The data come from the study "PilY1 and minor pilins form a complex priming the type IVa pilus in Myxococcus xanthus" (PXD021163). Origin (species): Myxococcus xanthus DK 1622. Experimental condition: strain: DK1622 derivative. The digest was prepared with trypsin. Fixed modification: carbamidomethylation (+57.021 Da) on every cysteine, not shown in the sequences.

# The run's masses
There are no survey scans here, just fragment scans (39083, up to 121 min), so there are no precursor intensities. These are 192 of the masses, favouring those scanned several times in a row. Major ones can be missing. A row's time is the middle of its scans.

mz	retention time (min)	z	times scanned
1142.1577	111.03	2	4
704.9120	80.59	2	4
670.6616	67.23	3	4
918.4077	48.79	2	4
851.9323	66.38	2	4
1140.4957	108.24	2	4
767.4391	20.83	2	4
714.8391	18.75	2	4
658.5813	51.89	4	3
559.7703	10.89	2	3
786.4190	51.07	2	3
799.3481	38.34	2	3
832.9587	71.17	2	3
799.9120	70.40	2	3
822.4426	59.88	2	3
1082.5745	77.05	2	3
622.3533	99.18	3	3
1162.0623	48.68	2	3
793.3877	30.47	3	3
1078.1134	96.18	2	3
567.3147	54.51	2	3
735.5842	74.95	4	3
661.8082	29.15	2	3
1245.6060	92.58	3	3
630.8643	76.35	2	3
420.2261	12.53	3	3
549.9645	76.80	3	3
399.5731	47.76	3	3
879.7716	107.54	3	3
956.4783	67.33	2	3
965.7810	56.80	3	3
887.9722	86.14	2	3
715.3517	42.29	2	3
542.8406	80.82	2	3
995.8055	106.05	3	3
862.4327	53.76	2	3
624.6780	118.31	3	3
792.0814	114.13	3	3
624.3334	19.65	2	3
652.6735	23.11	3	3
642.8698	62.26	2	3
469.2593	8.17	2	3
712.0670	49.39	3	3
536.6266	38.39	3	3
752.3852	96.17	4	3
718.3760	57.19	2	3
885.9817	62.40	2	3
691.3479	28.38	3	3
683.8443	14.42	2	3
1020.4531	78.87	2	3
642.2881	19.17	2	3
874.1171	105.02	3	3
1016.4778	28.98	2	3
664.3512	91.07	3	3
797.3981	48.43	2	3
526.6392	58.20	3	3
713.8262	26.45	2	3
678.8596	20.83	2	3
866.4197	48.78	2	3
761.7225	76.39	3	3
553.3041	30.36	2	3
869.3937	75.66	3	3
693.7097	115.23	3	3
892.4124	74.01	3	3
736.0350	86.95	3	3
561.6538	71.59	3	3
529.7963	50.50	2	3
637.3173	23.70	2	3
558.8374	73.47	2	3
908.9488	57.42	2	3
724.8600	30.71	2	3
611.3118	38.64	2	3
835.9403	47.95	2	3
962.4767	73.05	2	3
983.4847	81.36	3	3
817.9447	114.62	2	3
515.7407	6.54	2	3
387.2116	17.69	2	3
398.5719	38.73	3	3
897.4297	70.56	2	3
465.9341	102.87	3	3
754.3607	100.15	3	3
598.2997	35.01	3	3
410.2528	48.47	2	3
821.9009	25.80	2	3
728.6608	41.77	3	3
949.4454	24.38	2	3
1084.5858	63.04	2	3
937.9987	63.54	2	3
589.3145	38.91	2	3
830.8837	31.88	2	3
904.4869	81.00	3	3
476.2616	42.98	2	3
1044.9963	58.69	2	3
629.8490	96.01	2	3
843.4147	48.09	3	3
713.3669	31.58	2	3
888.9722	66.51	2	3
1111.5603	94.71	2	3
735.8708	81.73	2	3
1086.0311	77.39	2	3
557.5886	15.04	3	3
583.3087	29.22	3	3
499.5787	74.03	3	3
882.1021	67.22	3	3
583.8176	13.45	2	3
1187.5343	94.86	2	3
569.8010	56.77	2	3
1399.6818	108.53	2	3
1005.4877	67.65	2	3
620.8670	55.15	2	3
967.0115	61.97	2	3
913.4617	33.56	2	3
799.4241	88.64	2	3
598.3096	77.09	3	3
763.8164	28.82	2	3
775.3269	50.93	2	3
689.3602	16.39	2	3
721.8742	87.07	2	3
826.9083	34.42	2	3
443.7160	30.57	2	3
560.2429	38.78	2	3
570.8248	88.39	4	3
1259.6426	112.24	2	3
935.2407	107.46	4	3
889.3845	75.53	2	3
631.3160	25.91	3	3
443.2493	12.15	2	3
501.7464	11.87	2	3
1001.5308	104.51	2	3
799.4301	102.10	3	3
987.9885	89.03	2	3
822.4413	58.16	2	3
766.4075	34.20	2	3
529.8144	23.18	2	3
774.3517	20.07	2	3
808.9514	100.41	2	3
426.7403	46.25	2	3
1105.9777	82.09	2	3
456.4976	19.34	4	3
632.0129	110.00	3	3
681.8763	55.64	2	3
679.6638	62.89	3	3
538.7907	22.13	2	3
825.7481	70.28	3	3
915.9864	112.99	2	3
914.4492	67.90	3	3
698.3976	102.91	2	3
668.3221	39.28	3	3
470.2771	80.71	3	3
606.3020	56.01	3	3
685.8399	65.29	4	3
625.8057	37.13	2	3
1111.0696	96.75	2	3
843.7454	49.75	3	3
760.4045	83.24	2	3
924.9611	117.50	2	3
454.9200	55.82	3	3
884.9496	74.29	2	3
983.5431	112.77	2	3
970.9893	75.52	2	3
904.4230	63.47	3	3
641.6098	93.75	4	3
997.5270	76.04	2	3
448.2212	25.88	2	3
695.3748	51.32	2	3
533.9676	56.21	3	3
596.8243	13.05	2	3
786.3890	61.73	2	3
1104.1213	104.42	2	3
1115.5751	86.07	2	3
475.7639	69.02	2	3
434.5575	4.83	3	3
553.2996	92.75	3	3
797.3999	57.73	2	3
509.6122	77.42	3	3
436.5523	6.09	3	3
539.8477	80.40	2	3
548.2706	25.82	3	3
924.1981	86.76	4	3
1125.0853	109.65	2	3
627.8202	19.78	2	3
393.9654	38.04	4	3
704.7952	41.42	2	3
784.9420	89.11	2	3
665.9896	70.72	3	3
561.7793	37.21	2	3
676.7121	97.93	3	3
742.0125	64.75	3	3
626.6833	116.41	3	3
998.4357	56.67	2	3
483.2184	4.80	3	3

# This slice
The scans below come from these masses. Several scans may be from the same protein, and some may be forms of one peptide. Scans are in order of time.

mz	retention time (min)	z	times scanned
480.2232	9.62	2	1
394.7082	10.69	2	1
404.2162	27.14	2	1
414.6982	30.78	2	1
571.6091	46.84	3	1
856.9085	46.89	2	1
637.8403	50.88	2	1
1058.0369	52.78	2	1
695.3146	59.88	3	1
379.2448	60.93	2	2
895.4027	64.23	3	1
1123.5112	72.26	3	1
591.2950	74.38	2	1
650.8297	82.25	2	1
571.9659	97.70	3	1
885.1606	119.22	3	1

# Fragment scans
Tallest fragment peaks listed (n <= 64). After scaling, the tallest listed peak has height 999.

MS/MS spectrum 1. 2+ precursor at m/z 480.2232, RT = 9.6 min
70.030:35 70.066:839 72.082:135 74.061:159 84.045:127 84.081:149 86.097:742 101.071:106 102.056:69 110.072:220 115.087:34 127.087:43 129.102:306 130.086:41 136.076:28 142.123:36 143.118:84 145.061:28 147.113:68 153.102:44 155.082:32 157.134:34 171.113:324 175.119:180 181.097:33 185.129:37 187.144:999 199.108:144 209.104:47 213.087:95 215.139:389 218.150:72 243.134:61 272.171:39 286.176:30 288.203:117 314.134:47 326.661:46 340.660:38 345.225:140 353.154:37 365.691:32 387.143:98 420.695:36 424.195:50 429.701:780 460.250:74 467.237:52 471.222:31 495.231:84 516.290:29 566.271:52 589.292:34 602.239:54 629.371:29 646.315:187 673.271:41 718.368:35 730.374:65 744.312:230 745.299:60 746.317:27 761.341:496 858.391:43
Candidates, best first:
1. TPN[Deamidated]GEDAVR [99%]
Protein: Elongation factor G 2 (fusA2, Q1D777)
Assigned peaks: 70.066 = Imm-P, 429.701 = y8(2+), 761.341 = y7, 171.113 = a2, 744.312 = y7-NH3, 646.315 = y6, 175.119 = y1, 74.061 = a1, 199.108 = b2, 345.225 = y3, 72.082 = Imm-V, 84.045 = Imm-E-H2O, 213.087 = int. PN[Deamidated], 460.250 = y4, 102.056 = Imm-E, 314.134 = b3, 858.391 = y8, 420.695 = y8-H2O(2+), 589.292 = y5, 181.097 = b2-H2O, 471.222 = p-H2O(2+)

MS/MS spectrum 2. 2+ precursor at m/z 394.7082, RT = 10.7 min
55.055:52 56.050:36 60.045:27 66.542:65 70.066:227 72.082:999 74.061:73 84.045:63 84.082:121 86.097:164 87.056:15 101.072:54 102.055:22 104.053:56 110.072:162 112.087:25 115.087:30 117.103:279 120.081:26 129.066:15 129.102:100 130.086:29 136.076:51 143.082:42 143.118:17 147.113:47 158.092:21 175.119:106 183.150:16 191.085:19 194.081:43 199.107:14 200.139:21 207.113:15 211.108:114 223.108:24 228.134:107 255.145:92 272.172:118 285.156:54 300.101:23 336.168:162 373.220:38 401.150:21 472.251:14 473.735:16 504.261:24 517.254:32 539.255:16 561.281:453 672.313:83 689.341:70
Candidates, best first:
1. VQGMTPR [99%]
Protein: Elongation factor G 2 (fusA2, Q1D777)
Assigned peaks: 72.082 = Imm-V, 561.281 = y5, 70.066 = Imm-P, 336.168 = y6-H2O(2+), 272.172 = y2, 211.108 = b2-NH3, 228.134 = b2, 175.119 = y1, 255.145 = y2-NH3, 672.313 = y6-NH3, 74.061 = Imm-T, 689.341 = y6, 84.045 = Imm-Q-NH3, 104.053 = Imm-M, 285.156 = b3, 101.072 = Imm-Q, 373.220 = y3, 112.087 = Imm-R-NH3, 504.261 = y4, 158.092 = y1-NH3, 200.139 = a2, 199.107 = int. TP

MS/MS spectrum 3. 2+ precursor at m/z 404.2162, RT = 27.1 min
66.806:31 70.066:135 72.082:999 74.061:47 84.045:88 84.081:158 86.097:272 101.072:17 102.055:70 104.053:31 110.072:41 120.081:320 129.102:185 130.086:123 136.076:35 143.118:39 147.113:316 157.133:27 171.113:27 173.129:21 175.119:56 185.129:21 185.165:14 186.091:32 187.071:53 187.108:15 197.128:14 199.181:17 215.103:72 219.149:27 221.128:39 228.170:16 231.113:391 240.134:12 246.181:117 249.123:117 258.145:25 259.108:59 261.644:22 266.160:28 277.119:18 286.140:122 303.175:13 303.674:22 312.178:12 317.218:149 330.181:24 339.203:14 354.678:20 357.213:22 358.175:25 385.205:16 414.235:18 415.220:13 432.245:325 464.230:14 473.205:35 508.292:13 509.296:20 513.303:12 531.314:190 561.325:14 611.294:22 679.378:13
Candidates, best first:
1. EFVDAVK [99%]
Protein: Elongation factor G 2 (fusA2, Q1D777)
Assigned peaks: 72.082 = Imm-V, 432.245 = y4, 120.081 = Imm-F, 147.113 = y1, 531.314 = y5, 129.102 = y1-H2O, 84.081 = Imm-K-NH3, 317.218 = y3, 130.086 = y1-NH3, 286.140 = int. VDA, 249.123 = a2, 246.181 = y2, 84.045 = Imm-E-H2O, 215.103 = int. VD, 102.055 = a1, 259.108 = b2-H2O, 187.071 = int. DA, 143.118 = int. AV-CO, 473.205 = b4-H2O, 266.160 = y5(2+), 171.113 = int. AV, 358.175 = b3-H2O, 277.119 = b2, 414.235 = y4-H2O, 228.170 = y2-H2O, 385.205 = int. VDAV, 187.108 = int. VD-CO, 415.220 = y4-NH3, 513.303 = y5-H2O

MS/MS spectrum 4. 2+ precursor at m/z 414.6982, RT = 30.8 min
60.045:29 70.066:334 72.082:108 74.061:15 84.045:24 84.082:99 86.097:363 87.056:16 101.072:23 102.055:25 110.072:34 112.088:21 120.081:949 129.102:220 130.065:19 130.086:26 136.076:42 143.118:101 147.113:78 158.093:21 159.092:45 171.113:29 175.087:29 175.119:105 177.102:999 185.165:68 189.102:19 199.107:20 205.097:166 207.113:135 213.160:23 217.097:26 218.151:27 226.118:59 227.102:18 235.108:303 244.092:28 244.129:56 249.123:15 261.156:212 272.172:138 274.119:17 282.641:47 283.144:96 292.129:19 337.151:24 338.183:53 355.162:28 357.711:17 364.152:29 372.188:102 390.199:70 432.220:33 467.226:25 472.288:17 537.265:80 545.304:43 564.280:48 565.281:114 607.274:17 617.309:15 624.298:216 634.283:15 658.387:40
Candidates, best first:
1. GFSFENK [99%]
Protein: Elongation factor G 2 (fusA2, Q1D777)
Assigned peaks: 177.102 = a2, 120.081 = Imm-F, 235.108 = int. FS, 129.102 = y1-H2O, 624.298 = y5, 261.156 = y2, 205.097 = b2, 207.113 = int. FS-CO, 372.188 = y3-H2O, 84.082 = Imm-K-NH3, 537.265 = y4, 147.113 = y1, 390.199 = y3, 244.129 = y2-NH3, 60.045 = Imm-S, 364.152 = int. SFE, 244.092 = int. EN, 130.086 = y1-NH3, 217.097 = int. FS-H2O, 102.055 = Imm-E, 84.045 = Imm-E-H2O, 292.129 = b3, 607.274 = y5-NH3, 274.119 = b3-H2O, 87.056 = Imm-N

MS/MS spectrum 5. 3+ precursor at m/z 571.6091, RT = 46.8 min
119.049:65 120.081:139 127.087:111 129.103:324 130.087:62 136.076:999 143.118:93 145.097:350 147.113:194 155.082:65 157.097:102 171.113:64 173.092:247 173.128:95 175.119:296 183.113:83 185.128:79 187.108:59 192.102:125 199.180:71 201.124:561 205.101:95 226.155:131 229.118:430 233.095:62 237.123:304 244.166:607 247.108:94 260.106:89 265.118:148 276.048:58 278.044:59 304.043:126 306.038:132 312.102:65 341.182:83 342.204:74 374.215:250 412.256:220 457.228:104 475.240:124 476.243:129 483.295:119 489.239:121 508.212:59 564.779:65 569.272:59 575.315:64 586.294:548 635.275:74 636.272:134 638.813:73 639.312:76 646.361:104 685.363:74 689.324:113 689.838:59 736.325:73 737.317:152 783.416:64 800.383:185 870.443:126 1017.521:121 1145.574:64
Candidates, best first:
1. ATYTMQFSHYAPAPK [99%]
Protein: Elongation factor G 2 (fusA2, Q1D777)
Assigned peaks: 136.076 = Imm-Y, 244.166 = y2, 145.097 = a2, 129.103 = y1-H2O, 173.092 = b2, 412.256 = y4, 147.113 = y1, 120.081 = Imm-F, 226.155 = y2-H2O, 870.443 = y8, 1017.521 = y9, 483.295 = y5, 646.361 = y6, 639.312 = y11(2+) iso1, 638.813 = y11(2+), 155.082 = b2-H2O, 564.779 = y10-NH3(2+), 1145.574 = y10, 783.416 = y7, 130.087 = y1-NH3

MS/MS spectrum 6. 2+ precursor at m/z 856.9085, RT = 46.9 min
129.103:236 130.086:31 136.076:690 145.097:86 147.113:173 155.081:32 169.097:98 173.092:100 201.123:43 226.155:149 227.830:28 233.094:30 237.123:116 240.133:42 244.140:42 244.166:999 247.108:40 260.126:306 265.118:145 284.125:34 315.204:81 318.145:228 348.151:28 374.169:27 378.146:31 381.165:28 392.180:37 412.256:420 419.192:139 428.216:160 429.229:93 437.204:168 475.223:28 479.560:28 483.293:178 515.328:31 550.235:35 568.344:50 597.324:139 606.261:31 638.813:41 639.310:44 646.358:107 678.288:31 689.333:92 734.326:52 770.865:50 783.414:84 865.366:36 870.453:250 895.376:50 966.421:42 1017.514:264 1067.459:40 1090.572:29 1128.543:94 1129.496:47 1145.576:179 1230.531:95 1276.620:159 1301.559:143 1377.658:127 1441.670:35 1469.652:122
Same neutral mass as scan 5, in a different charge state and at about the same time. Recurring here: that scan's y4, y5, y6, y7, y8, y9, y10 and y11(2+).
Candidates, best first:
1. ATYTMQFSHYAPAPK [99%]
Protein: Elongation factor G 2 (fusA2, Q1D777)
Assigned peaks: 244.166 = y2, 136.076 = Imm-Y, 412.256 = y4, 1017.514 = y9, 870.453 = y8, 129.103 = y1-H2O, 318.145 = b3-H2O, 1145.576 = y10, 483.293 = y5, 147.113 = y1, 437.204 = b4, 1276.620 = y11, 226.155 = y2-H2O, 265.118 = int. TY, 1301.559 = b11, 419.192 = b4-H2O, 1377.658 = y12, 1469.652 = b13, 237.123 = int. TY-CO, 646.358 = y6, 173.092 = b2, 169.097 = int. AP, 1230.531 = b10, 1128.543 = y10-NH3, 689.333 = y12(2+), 145.097 = a2, 783.414 = y7, 315.204 = y3, 770.865 = y13(2+), 639.310 = y11(2+) iso1, 240.133 = int. APA, 638.813 = y11(2+), 1067.459 = b9, 247.108 = int. TY-H2O, 550.235 = b5-H2O, 155.081 = b2-H2O, 130.086 = y1-NH3, 678.288 = b6-H2O, 233.094 = int. TM

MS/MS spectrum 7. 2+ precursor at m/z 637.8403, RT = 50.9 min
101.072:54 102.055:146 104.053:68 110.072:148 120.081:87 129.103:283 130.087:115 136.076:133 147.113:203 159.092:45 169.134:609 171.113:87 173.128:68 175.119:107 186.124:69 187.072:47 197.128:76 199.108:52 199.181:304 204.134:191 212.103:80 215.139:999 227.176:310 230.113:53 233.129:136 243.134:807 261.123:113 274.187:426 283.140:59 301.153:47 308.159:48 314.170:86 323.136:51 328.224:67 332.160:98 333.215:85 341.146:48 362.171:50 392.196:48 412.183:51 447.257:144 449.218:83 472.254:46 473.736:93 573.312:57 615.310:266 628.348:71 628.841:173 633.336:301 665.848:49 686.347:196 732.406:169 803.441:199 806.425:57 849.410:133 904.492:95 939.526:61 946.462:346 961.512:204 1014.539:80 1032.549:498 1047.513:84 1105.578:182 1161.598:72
Candidates, best first:
1. LEAGTAVWNSVK [99%]
Protein: Elongation factor G 2 (fusA2, Q1D777)
Assigned peaks: 215.139 = a2, 243.134 = b2, 1032.549 = y10, 633.336 = y5, 129.103 = y1-H2O, 961.512 = y9, 147.113 = y1, 803.441 = y7, 628.841 = p-H2O(2+), 732.406 = y6, 102.055 = Imm-E, 447.257 = y4, 130.087 = y1-NH3, 904.492 = y8, 171.113 = int. AV, 314.170 = b3, 333.215 = y3, 1014.539 = y10-H2O, 212.103 = int. AGT-H2O, 1161.598 = y11, 283.140 = int. NSV-H2O, 230.113 = int. AGT, 301.153 = int. NSV, 472.254 = y9-H2O(2+), 159.092 = Imm-W

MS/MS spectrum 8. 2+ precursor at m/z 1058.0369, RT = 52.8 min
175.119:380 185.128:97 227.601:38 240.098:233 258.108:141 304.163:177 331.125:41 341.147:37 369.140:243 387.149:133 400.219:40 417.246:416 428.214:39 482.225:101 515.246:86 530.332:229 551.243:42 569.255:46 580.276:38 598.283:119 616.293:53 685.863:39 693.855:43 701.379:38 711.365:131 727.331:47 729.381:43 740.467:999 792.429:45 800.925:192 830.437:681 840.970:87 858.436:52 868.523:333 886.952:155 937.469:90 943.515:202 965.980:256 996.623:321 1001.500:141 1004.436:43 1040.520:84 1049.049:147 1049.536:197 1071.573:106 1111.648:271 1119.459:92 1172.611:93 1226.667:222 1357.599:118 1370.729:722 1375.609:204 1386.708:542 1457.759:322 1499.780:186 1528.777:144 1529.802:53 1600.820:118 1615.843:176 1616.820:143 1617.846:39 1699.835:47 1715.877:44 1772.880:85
Candidates, best first:
1. LAGTGDTLCDDKQPIILER [99%]
Protein: Elongation factor G 2 (fusA2, Q1D777)
Assigned peaks: 740.467 = y6, 1386.708 = y11, 417.246 = y3, 175.119 = y1, 868.523 = y7, 996.623 = y8, 1111.648 = y9, 965.980 = y17(2+), 530.332 = y4, 1226.667 = y10, 1375.609 = b13, 1049.536 = p-NH3(2+), 800.925 = y13(2+), 1499.780 = y12, 304.163 = y2, 886.952 = y15(2+), 1049.049 = p-H2O(2+), 1001.500 = y18(2+), 711.365 = b8-H2O, 598.283 = b7-H2O, 1600.820 = y13, 1357.599 = b13-H2O, 185.128 = b2, 1119.459 = b11, 937.469 = y16(2+), 515.246 = b6, 1772.880 = y15, 616.293 = b7, 858.436 = y14(2+), 1715.877 = y14, 693.855 = y11(2+), 1004.436 = b10, 729.381 = b8, 331.125 = int. GTGD, 400.219 = b5, 701.379 = a8

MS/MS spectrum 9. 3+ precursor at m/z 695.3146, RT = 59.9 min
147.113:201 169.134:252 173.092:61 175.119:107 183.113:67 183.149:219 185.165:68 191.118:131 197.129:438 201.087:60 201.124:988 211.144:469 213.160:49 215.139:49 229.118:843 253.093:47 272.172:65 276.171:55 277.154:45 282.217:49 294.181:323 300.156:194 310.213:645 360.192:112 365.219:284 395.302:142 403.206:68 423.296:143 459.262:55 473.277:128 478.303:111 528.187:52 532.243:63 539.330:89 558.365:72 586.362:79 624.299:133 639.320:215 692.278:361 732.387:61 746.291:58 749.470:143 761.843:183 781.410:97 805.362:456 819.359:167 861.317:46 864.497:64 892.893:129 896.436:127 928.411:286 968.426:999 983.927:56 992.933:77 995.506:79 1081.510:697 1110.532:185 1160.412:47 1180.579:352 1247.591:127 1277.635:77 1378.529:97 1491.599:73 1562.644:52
Candidates, best first:
1. VEAFDGSMHDVDSSEIAFK [99%]
Protein: Elongation factor G 2 (fusA2, Q1D777)
Assigned peaks: 201.124 = a2, 229.118 = b2, 294.181 = y2, 928.411 = y17(2+), 365.219 = y3, 147.113 = y1, 300.156 = b3, 1110.532 = y10, 761.843 = y14(2+), 819.359 = y15(2+), 624.299 = y11(2+), 892.893 = y16(2+), 1247.591 = y11, 896.436 = y8, 478.303 = y4, 781.410 = y7, 995.506 = y9, 992.933 = y18(2+), 183.113 = y3(2+), 983.927 = y18-H2O(2+), 276.171 = y2-H2O, 277.154 = y2-NH3
Probable co-eluting peptide: LPVIYICENNR, charge 2, m/z 695.86; its peaks: 175.119 = y1, 211.144 = b2, 310.213 = b3, 403.206 = y3, 423.296 = b4, 586.362 = b5, 692.278 = y5, 805.362 = y6, 968.426 = y7, 1081.510 = y8, 1180.579 = y9, 1277.635 = y10

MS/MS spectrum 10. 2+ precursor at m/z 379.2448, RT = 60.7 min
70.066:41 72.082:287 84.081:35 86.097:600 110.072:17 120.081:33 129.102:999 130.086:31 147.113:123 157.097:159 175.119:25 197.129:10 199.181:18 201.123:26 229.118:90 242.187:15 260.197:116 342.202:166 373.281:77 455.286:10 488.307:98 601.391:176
Candidates, best first:
1. GVIDLLK [99%]
Protein: Elongation factor G 2 (fusA2, Q1D777)
Assigned peaks: 129.102 = a2, 86.097 = Imm-L/I, 72.082 = Imm-V, 601.391 = y5, 342.202 = int. IDL, 157.097 = b2, 147.113 = y1, 260.197 = y2, 488.307 = y4, 229.118 = int. ID, 373.281 = y3, 84.081 = Imm-K-NH3, 130.086 = y1-NH3, 201.123 = int. ID-CO, 242.187 = a3, 455.286 = int. IDLL

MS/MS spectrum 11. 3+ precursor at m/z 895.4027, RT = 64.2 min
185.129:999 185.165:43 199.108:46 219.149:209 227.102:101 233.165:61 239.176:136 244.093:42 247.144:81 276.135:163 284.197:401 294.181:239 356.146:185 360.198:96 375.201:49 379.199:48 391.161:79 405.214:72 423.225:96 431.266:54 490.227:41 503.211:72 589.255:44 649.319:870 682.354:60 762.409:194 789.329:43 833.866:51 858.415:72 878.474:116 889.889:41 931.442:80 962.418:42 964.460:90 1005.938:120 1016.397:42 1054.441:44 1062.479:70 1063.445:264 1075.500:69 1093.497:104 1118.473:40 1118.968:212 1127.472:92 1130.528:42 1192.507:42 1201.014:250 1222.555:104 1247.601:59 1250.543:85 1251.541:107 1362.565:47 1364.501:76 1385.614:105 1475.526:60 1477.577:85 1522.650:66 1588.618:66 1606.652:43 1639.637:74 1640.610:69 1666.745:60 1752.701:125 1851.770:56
Candidates, best first:
1. ALVFQDSEQGSHYEESDIPEEFK [99%]
Protein: Elongation factor G 2 (fusA2, Q1D777)
Assigned peaks: 185.129 = b2, 649.319 = y5, 284.197 = b3, 1063.445 = y18(2+), 1201.014 = y20(2+), 294.181 = y2, 1118.968 = y19-NH3(2+), 219.149 = int. VF-CO, 762.409 = y6, 356.146 = int. PEE, 276.135 = int. FQ, 1005.938 = y17(2+), 1385.614 = y11, 1093.497 = y9, 1222.555 = y10, 227.102 = int. PE, 423.225 = y3, 1127.472 = y19(2+), 964.460 = y8, 1250.543 = y21(2+), 247.144 = int. VF, 391.161 = int. FQD, 503.211 = int. PEEF, 405.214 = y3-H2O, 1075.500 = b10, 1522.650 = y12, 1666.745 = y14, 431.266 = b4, 833.866 = y14(2+), 375.201 = int. VFQ, 199.108 = int. PE-CO, 1054.441 = y18-H2O(2+), 1192.507 = y20-NH3(2+), 962.418 = y16(2+), 244.093 = int. QD, 490.227 = int. VFQD, 1118.473 = y19-H2O(2+)

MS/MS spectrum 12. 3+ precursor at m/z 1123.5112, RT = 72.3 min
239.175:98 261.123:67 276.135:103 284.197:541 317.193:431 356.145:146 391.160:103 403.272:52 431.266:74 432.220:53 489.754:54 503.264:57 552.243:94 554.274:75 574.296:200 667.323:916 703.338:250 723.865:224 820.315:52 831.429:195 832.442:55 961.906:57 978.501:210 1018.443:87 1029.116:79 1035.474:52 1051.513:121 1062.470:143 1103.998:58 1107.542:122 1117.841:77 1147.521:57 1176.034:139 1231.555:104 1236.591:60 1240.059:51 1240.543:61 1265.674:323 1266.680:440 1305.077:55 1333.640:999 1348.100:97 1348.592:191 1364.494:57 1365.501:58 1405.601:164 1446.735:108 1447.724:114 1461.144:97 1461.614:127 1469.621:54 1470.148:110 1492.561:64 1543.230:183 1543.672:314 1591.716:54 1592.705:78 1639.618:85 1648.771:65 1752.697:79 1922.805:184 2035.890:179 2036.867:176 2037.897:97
Against scan 11, the neutral mass is about 684.33 Da heavier. Recurring here: that scan's b3 and b4. Shifted by that mass: that scan's y2 to 978.501 (y9 here), y3 to 1107.542 (y10 here), y5 to 1333.640 (y12 here), y6 to 1446.735 (y13 here), y8 to 1648.771 (y15 here).
Candidates, best first:
1. ALVFQDSEQGSHYEESDIPEEFKEAADAAR [99%]
Protein: Elongation factor G 2 (fusA2, Q1D777)
Assigned peaks: 1333.640 = y12, 667.323 = y12(2+), 284.197 = b3, 317.193 = y3, 703.338 = y7, 723.865 = y13(2+), 978.501 = y9, 574.296 = y6, 831.429 = y8, 1348.592 = y24(2+) iso1, 1922.805 = b17, 2035.890 = b18, 1405.601 = y25(2+), 356.145 = int. PEE, 1176.034 = y21(2+), 1107.542 = y10, 1446.735 = y13, 1231.555 = y22-NH3(2+), 276.135 = int. FQ, 391.160 = int. FQD, 1348.100 = y24(2+), 1018.443 = b18(2+), 1029.116 = y27(3+), 1592.705 = y28(2+), 1117.841 = p-NH3(3+), 554.274 = y10(2+), 431.266 = b4, 1648.771 = y15, 1236.591 = y11, 1103.998 = y19(2+), 961.906 = b17(2+), 503.264 = y5, 1147.521 = y20(2+), 489.754 = y9(2+), 1469.621 = y26(2+), 1591.716 = b14, 432.220 = y4, 403.272 = a4, 1035.474 = y18(2+), 1240.059 = y22(2+)

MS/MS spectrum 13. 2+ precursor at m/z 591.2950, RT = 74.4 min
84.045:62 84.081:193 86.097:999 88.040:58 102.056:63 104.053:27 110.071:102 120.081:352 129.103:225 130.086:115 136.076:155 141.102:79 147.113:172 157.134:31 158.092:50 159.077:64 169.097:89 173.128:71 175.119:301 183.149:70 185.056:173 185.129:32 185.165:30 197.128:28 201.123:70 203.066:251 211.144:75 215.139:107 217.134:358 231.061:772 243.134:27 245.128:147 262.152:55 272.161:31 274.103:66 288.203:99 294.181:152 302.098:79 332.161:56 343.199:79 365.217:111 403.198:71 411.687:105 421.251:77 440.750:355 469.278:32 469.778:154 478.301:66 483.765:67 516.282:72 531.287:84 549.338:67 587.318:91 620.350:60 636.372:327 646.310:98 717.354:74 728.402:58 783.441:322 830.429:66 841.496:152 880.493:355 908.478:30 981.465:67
Candidates, best first:
1. DDAPFSALAFK [99%]
Protein: Elongation factor G 2 (fusA2, Q1D777)
Assigned peaks: 86.097 = Imm-L/I, 231.061 = b2, 217.134 = int. PF-CO, 440.750 = y8(2+), 880.493 = y8, 120.081 = Imm-F, 636.372 = y6, 783.441 = y7, 203.066 = a2, 129.103 = y1-H2O, 84.081 = Imm-K-NH3, 147.113 = y1, 294.181 = y2, 245.128 = int. PF, 130.086 = y1-NH3, 365.217 = y3, 587.318 = int. PFSALA, 169.097 = int. AP, 141.102 = int. AP-CO, 343.199 = int. SALA, 302.098 = b3, 516.282 = int. PFSAL, 403.198 = int. APFS, 549.338 = y5, 478.301 = y4, 274.103 = a3, 159.077 = int. SA, 88.040 = a1, 332.161 = int. PFS, 185.129 = int. AL, 272.161 = int. SAL, 157.134 = int. AL-CO

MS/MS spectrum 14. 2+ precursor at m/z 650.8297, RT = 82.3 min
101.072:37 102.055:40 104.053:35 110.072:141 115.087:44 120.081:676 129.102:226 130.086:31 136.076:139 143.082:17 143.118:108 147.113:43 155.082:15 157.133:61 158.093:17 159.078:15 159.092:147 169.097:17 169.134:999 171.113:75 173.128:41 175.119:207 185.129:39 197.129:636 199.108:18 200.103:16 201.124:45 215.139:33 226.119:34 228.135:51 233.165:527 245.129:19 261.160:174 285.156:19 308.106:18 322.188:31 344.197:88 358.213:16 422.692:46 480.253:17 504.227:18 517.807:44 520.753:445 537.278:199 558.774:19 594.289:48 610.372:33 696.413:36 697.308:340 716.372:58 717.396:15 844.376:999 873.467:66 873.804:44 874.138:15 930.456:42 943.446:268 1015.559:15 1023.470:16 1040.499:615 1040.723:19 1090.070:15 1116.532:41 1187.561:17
Candidates, best first:
1. LFPVFCGSAFR [99%]
Protein: Elongation factor G 2 (fusA2, Q1D777)
Assigned peaks: 169.134 = int. PV-CO, 844.376 = y7, 120.081 = Imm-F, 197.129 = int. PV, 1040.499 = y9, 233.165 = a2, 520.753 = y9(2+), 697.308 = y6, 943.446 = y8, 175.119 = y1, 537.278 = y5, 261.160 = b2, 344.197 = int. FPV, 594.289 = y10(2+), 422.692 = y7(2+), 322.188 = y2, 245.129 = int. FP, 504.227 = int. PVFC, 308.106 = int. FC, 158.093 = y1-NH3, 1187.561 = y10, 480.253 = y4, 358.213 = b3, 1023.470 = y9-NH3, 159.078 = int. SA

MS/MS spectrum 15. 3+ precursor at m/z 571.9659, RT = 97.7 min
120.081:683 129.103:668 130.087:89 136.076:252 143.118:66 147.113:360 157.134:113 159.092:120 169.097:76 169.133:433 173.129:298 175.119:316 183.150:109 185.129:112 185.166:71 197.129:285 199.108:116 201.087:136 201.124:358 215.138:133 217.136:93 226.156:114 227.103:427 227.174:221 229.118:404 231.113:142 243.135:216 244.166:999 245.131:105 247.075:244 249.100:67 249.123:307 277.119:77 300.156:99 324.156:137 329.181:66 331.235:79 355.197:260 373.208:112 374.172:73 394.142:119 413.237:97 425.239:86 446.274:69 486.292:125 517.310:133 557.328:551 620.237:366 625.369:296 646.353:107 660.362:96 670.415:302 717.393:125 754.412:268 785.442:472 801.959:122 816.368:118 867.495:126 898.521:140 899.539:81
Candidates, best first:
1. MDFPEPVIDIAIEPK [99%]
Protein: Elongation factor G 2 (fusA2, Q1D777)
Assigned peaks: 244.166 = y2, 120.081 = Imm-F, 129.103 = y1-H2O, 557.328 = y5, 785.442 = y7, 620.237 = b5, 147.113 = y1, 670.415 = y6, 355.197 = y3-H2O, 247.075 = b2, 898.521 = y8, 324.156 = int. PEP, 486.292 = y4, 394.142 = b3, 816.368 = b7, 226.156 = y2-H2O, 373.208 = y3, 300.156 = int. DIA, 413.237 = int. IDIA, 130.087 = y1-NH3, 425.239 = int. PVID, 374.172 = int. FPE

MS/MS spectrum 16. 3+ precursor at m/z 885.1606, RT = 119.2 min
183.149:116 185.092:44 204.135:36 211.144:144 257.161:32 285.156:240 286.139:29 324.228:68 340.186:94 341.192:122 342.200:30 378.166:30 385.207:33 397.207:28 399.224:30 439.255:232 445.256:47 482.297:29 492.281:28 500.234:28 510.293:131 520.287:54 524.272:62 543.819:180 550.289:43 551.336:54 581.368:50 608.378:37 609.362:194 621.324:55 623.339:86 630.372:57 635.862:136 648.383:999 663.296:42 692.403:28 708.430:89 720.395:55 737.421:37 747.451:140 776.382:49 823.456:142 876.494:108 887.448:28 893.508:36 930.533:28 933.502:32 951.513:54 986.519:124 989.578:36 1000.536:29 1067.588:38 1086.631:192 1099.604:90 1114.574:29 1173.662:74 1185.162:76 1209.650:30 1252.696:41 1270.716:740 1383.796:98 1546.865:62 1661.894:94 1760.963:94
Candidates, best first:
1. GVQPLLDAVVDYLPSPLEVPPIHGK [99%]
Protein: Elongation factor G 2 (fusA2, Q1D777)
Assigned peaks: 648.383 = y6, 1270.716 = y12, 285.156 = b3, 439.255 = int. PLLD, 609.362 = int. PLLDAV, 1086.631 = y10, 543.819 = y10(2+), 211.144 = int. PL, 747.451 = y7, 635.862 = y12(2+), 510.293 = int. PLLDA, 341.192 = y3, 183.149 = int. PL-CO, 876.494 = y8, 1383.796 = y13, 340.186 = int. PLE, 1661.894 = y15, 1760.963 = y16, 623.339 = int. PSPLEV, 1185.162 = y22(2+), 1173.662 = y11, 324.228 = int. PLL, 1546.865 = y14, 524.272 = int. PSPLE, 445.256 = int. PPIH, 185.092 = int. PS, 1252.696 = y12-H2O, 608.378 = b6, 893.508 = b9, 204.135 = y2, 989.578 = y9, 385.207 = int. DAVV, 257.161 = a3, 342.200 = int. LLD, 378.166 = int. VDY, 399.224 = int. LDAV, 286.139 = int. DAV, 692.403 = y13(2+)

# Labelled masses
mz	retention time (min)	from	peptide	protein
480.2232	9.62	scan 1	TPN[Deamidated]GEDAVR	fusA2
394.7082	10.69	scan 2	VQGMTPR	fusA2
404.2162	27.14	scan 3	EFVDAVK	fusA2
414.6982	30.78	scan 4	GFSFENK	fusA2
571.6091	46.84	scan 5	ATYTMQFSHYAPAPK	fusA2
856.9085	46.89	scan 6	ATYTMQFSHYAPAPK	fusA2
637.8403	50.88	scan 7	LEAGTAVWNSVK	fusA2
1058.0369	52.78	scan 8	LAGTGDTLCDDKQPIILER	fusA2
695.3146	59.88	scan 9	VEAFDGSMHDVDSSEIAFK	fusA2
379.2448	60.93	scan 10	GVIDLLK	fusA2
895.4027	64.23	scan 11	ALVFQDSEQGSHYEESDIPEEFK	fusA2
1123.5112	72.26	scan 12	ALVFQDSEQGSHYEESDIPEEFKEAADAAR	fusA2
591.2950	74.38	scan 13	DDAPFSALAFK	fusA2
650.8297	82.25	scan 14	LFPVFCGSAFR	fusA2
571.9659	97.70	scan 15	MDFPEPVIDIAIEPK	fusA2
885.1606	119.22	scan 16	GVQPLLDAVVDYLPSPLEVPPIHGK	fusA2

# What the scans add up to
- Scans 1, 2, 3, 4, 5, 6, 7, 8, 9, 10, 11, 12, 13, 14, 15 and 16: 15 peptides of Elongation factor G 2 (fusA2, Q1D777). These scans cover residues 178-184, 187-216, 258-268, 271-304, 308-318, 340-351, 387-420, 526-532, 541-547, 569-587, 635-641 and 672-686 of its 691 residues.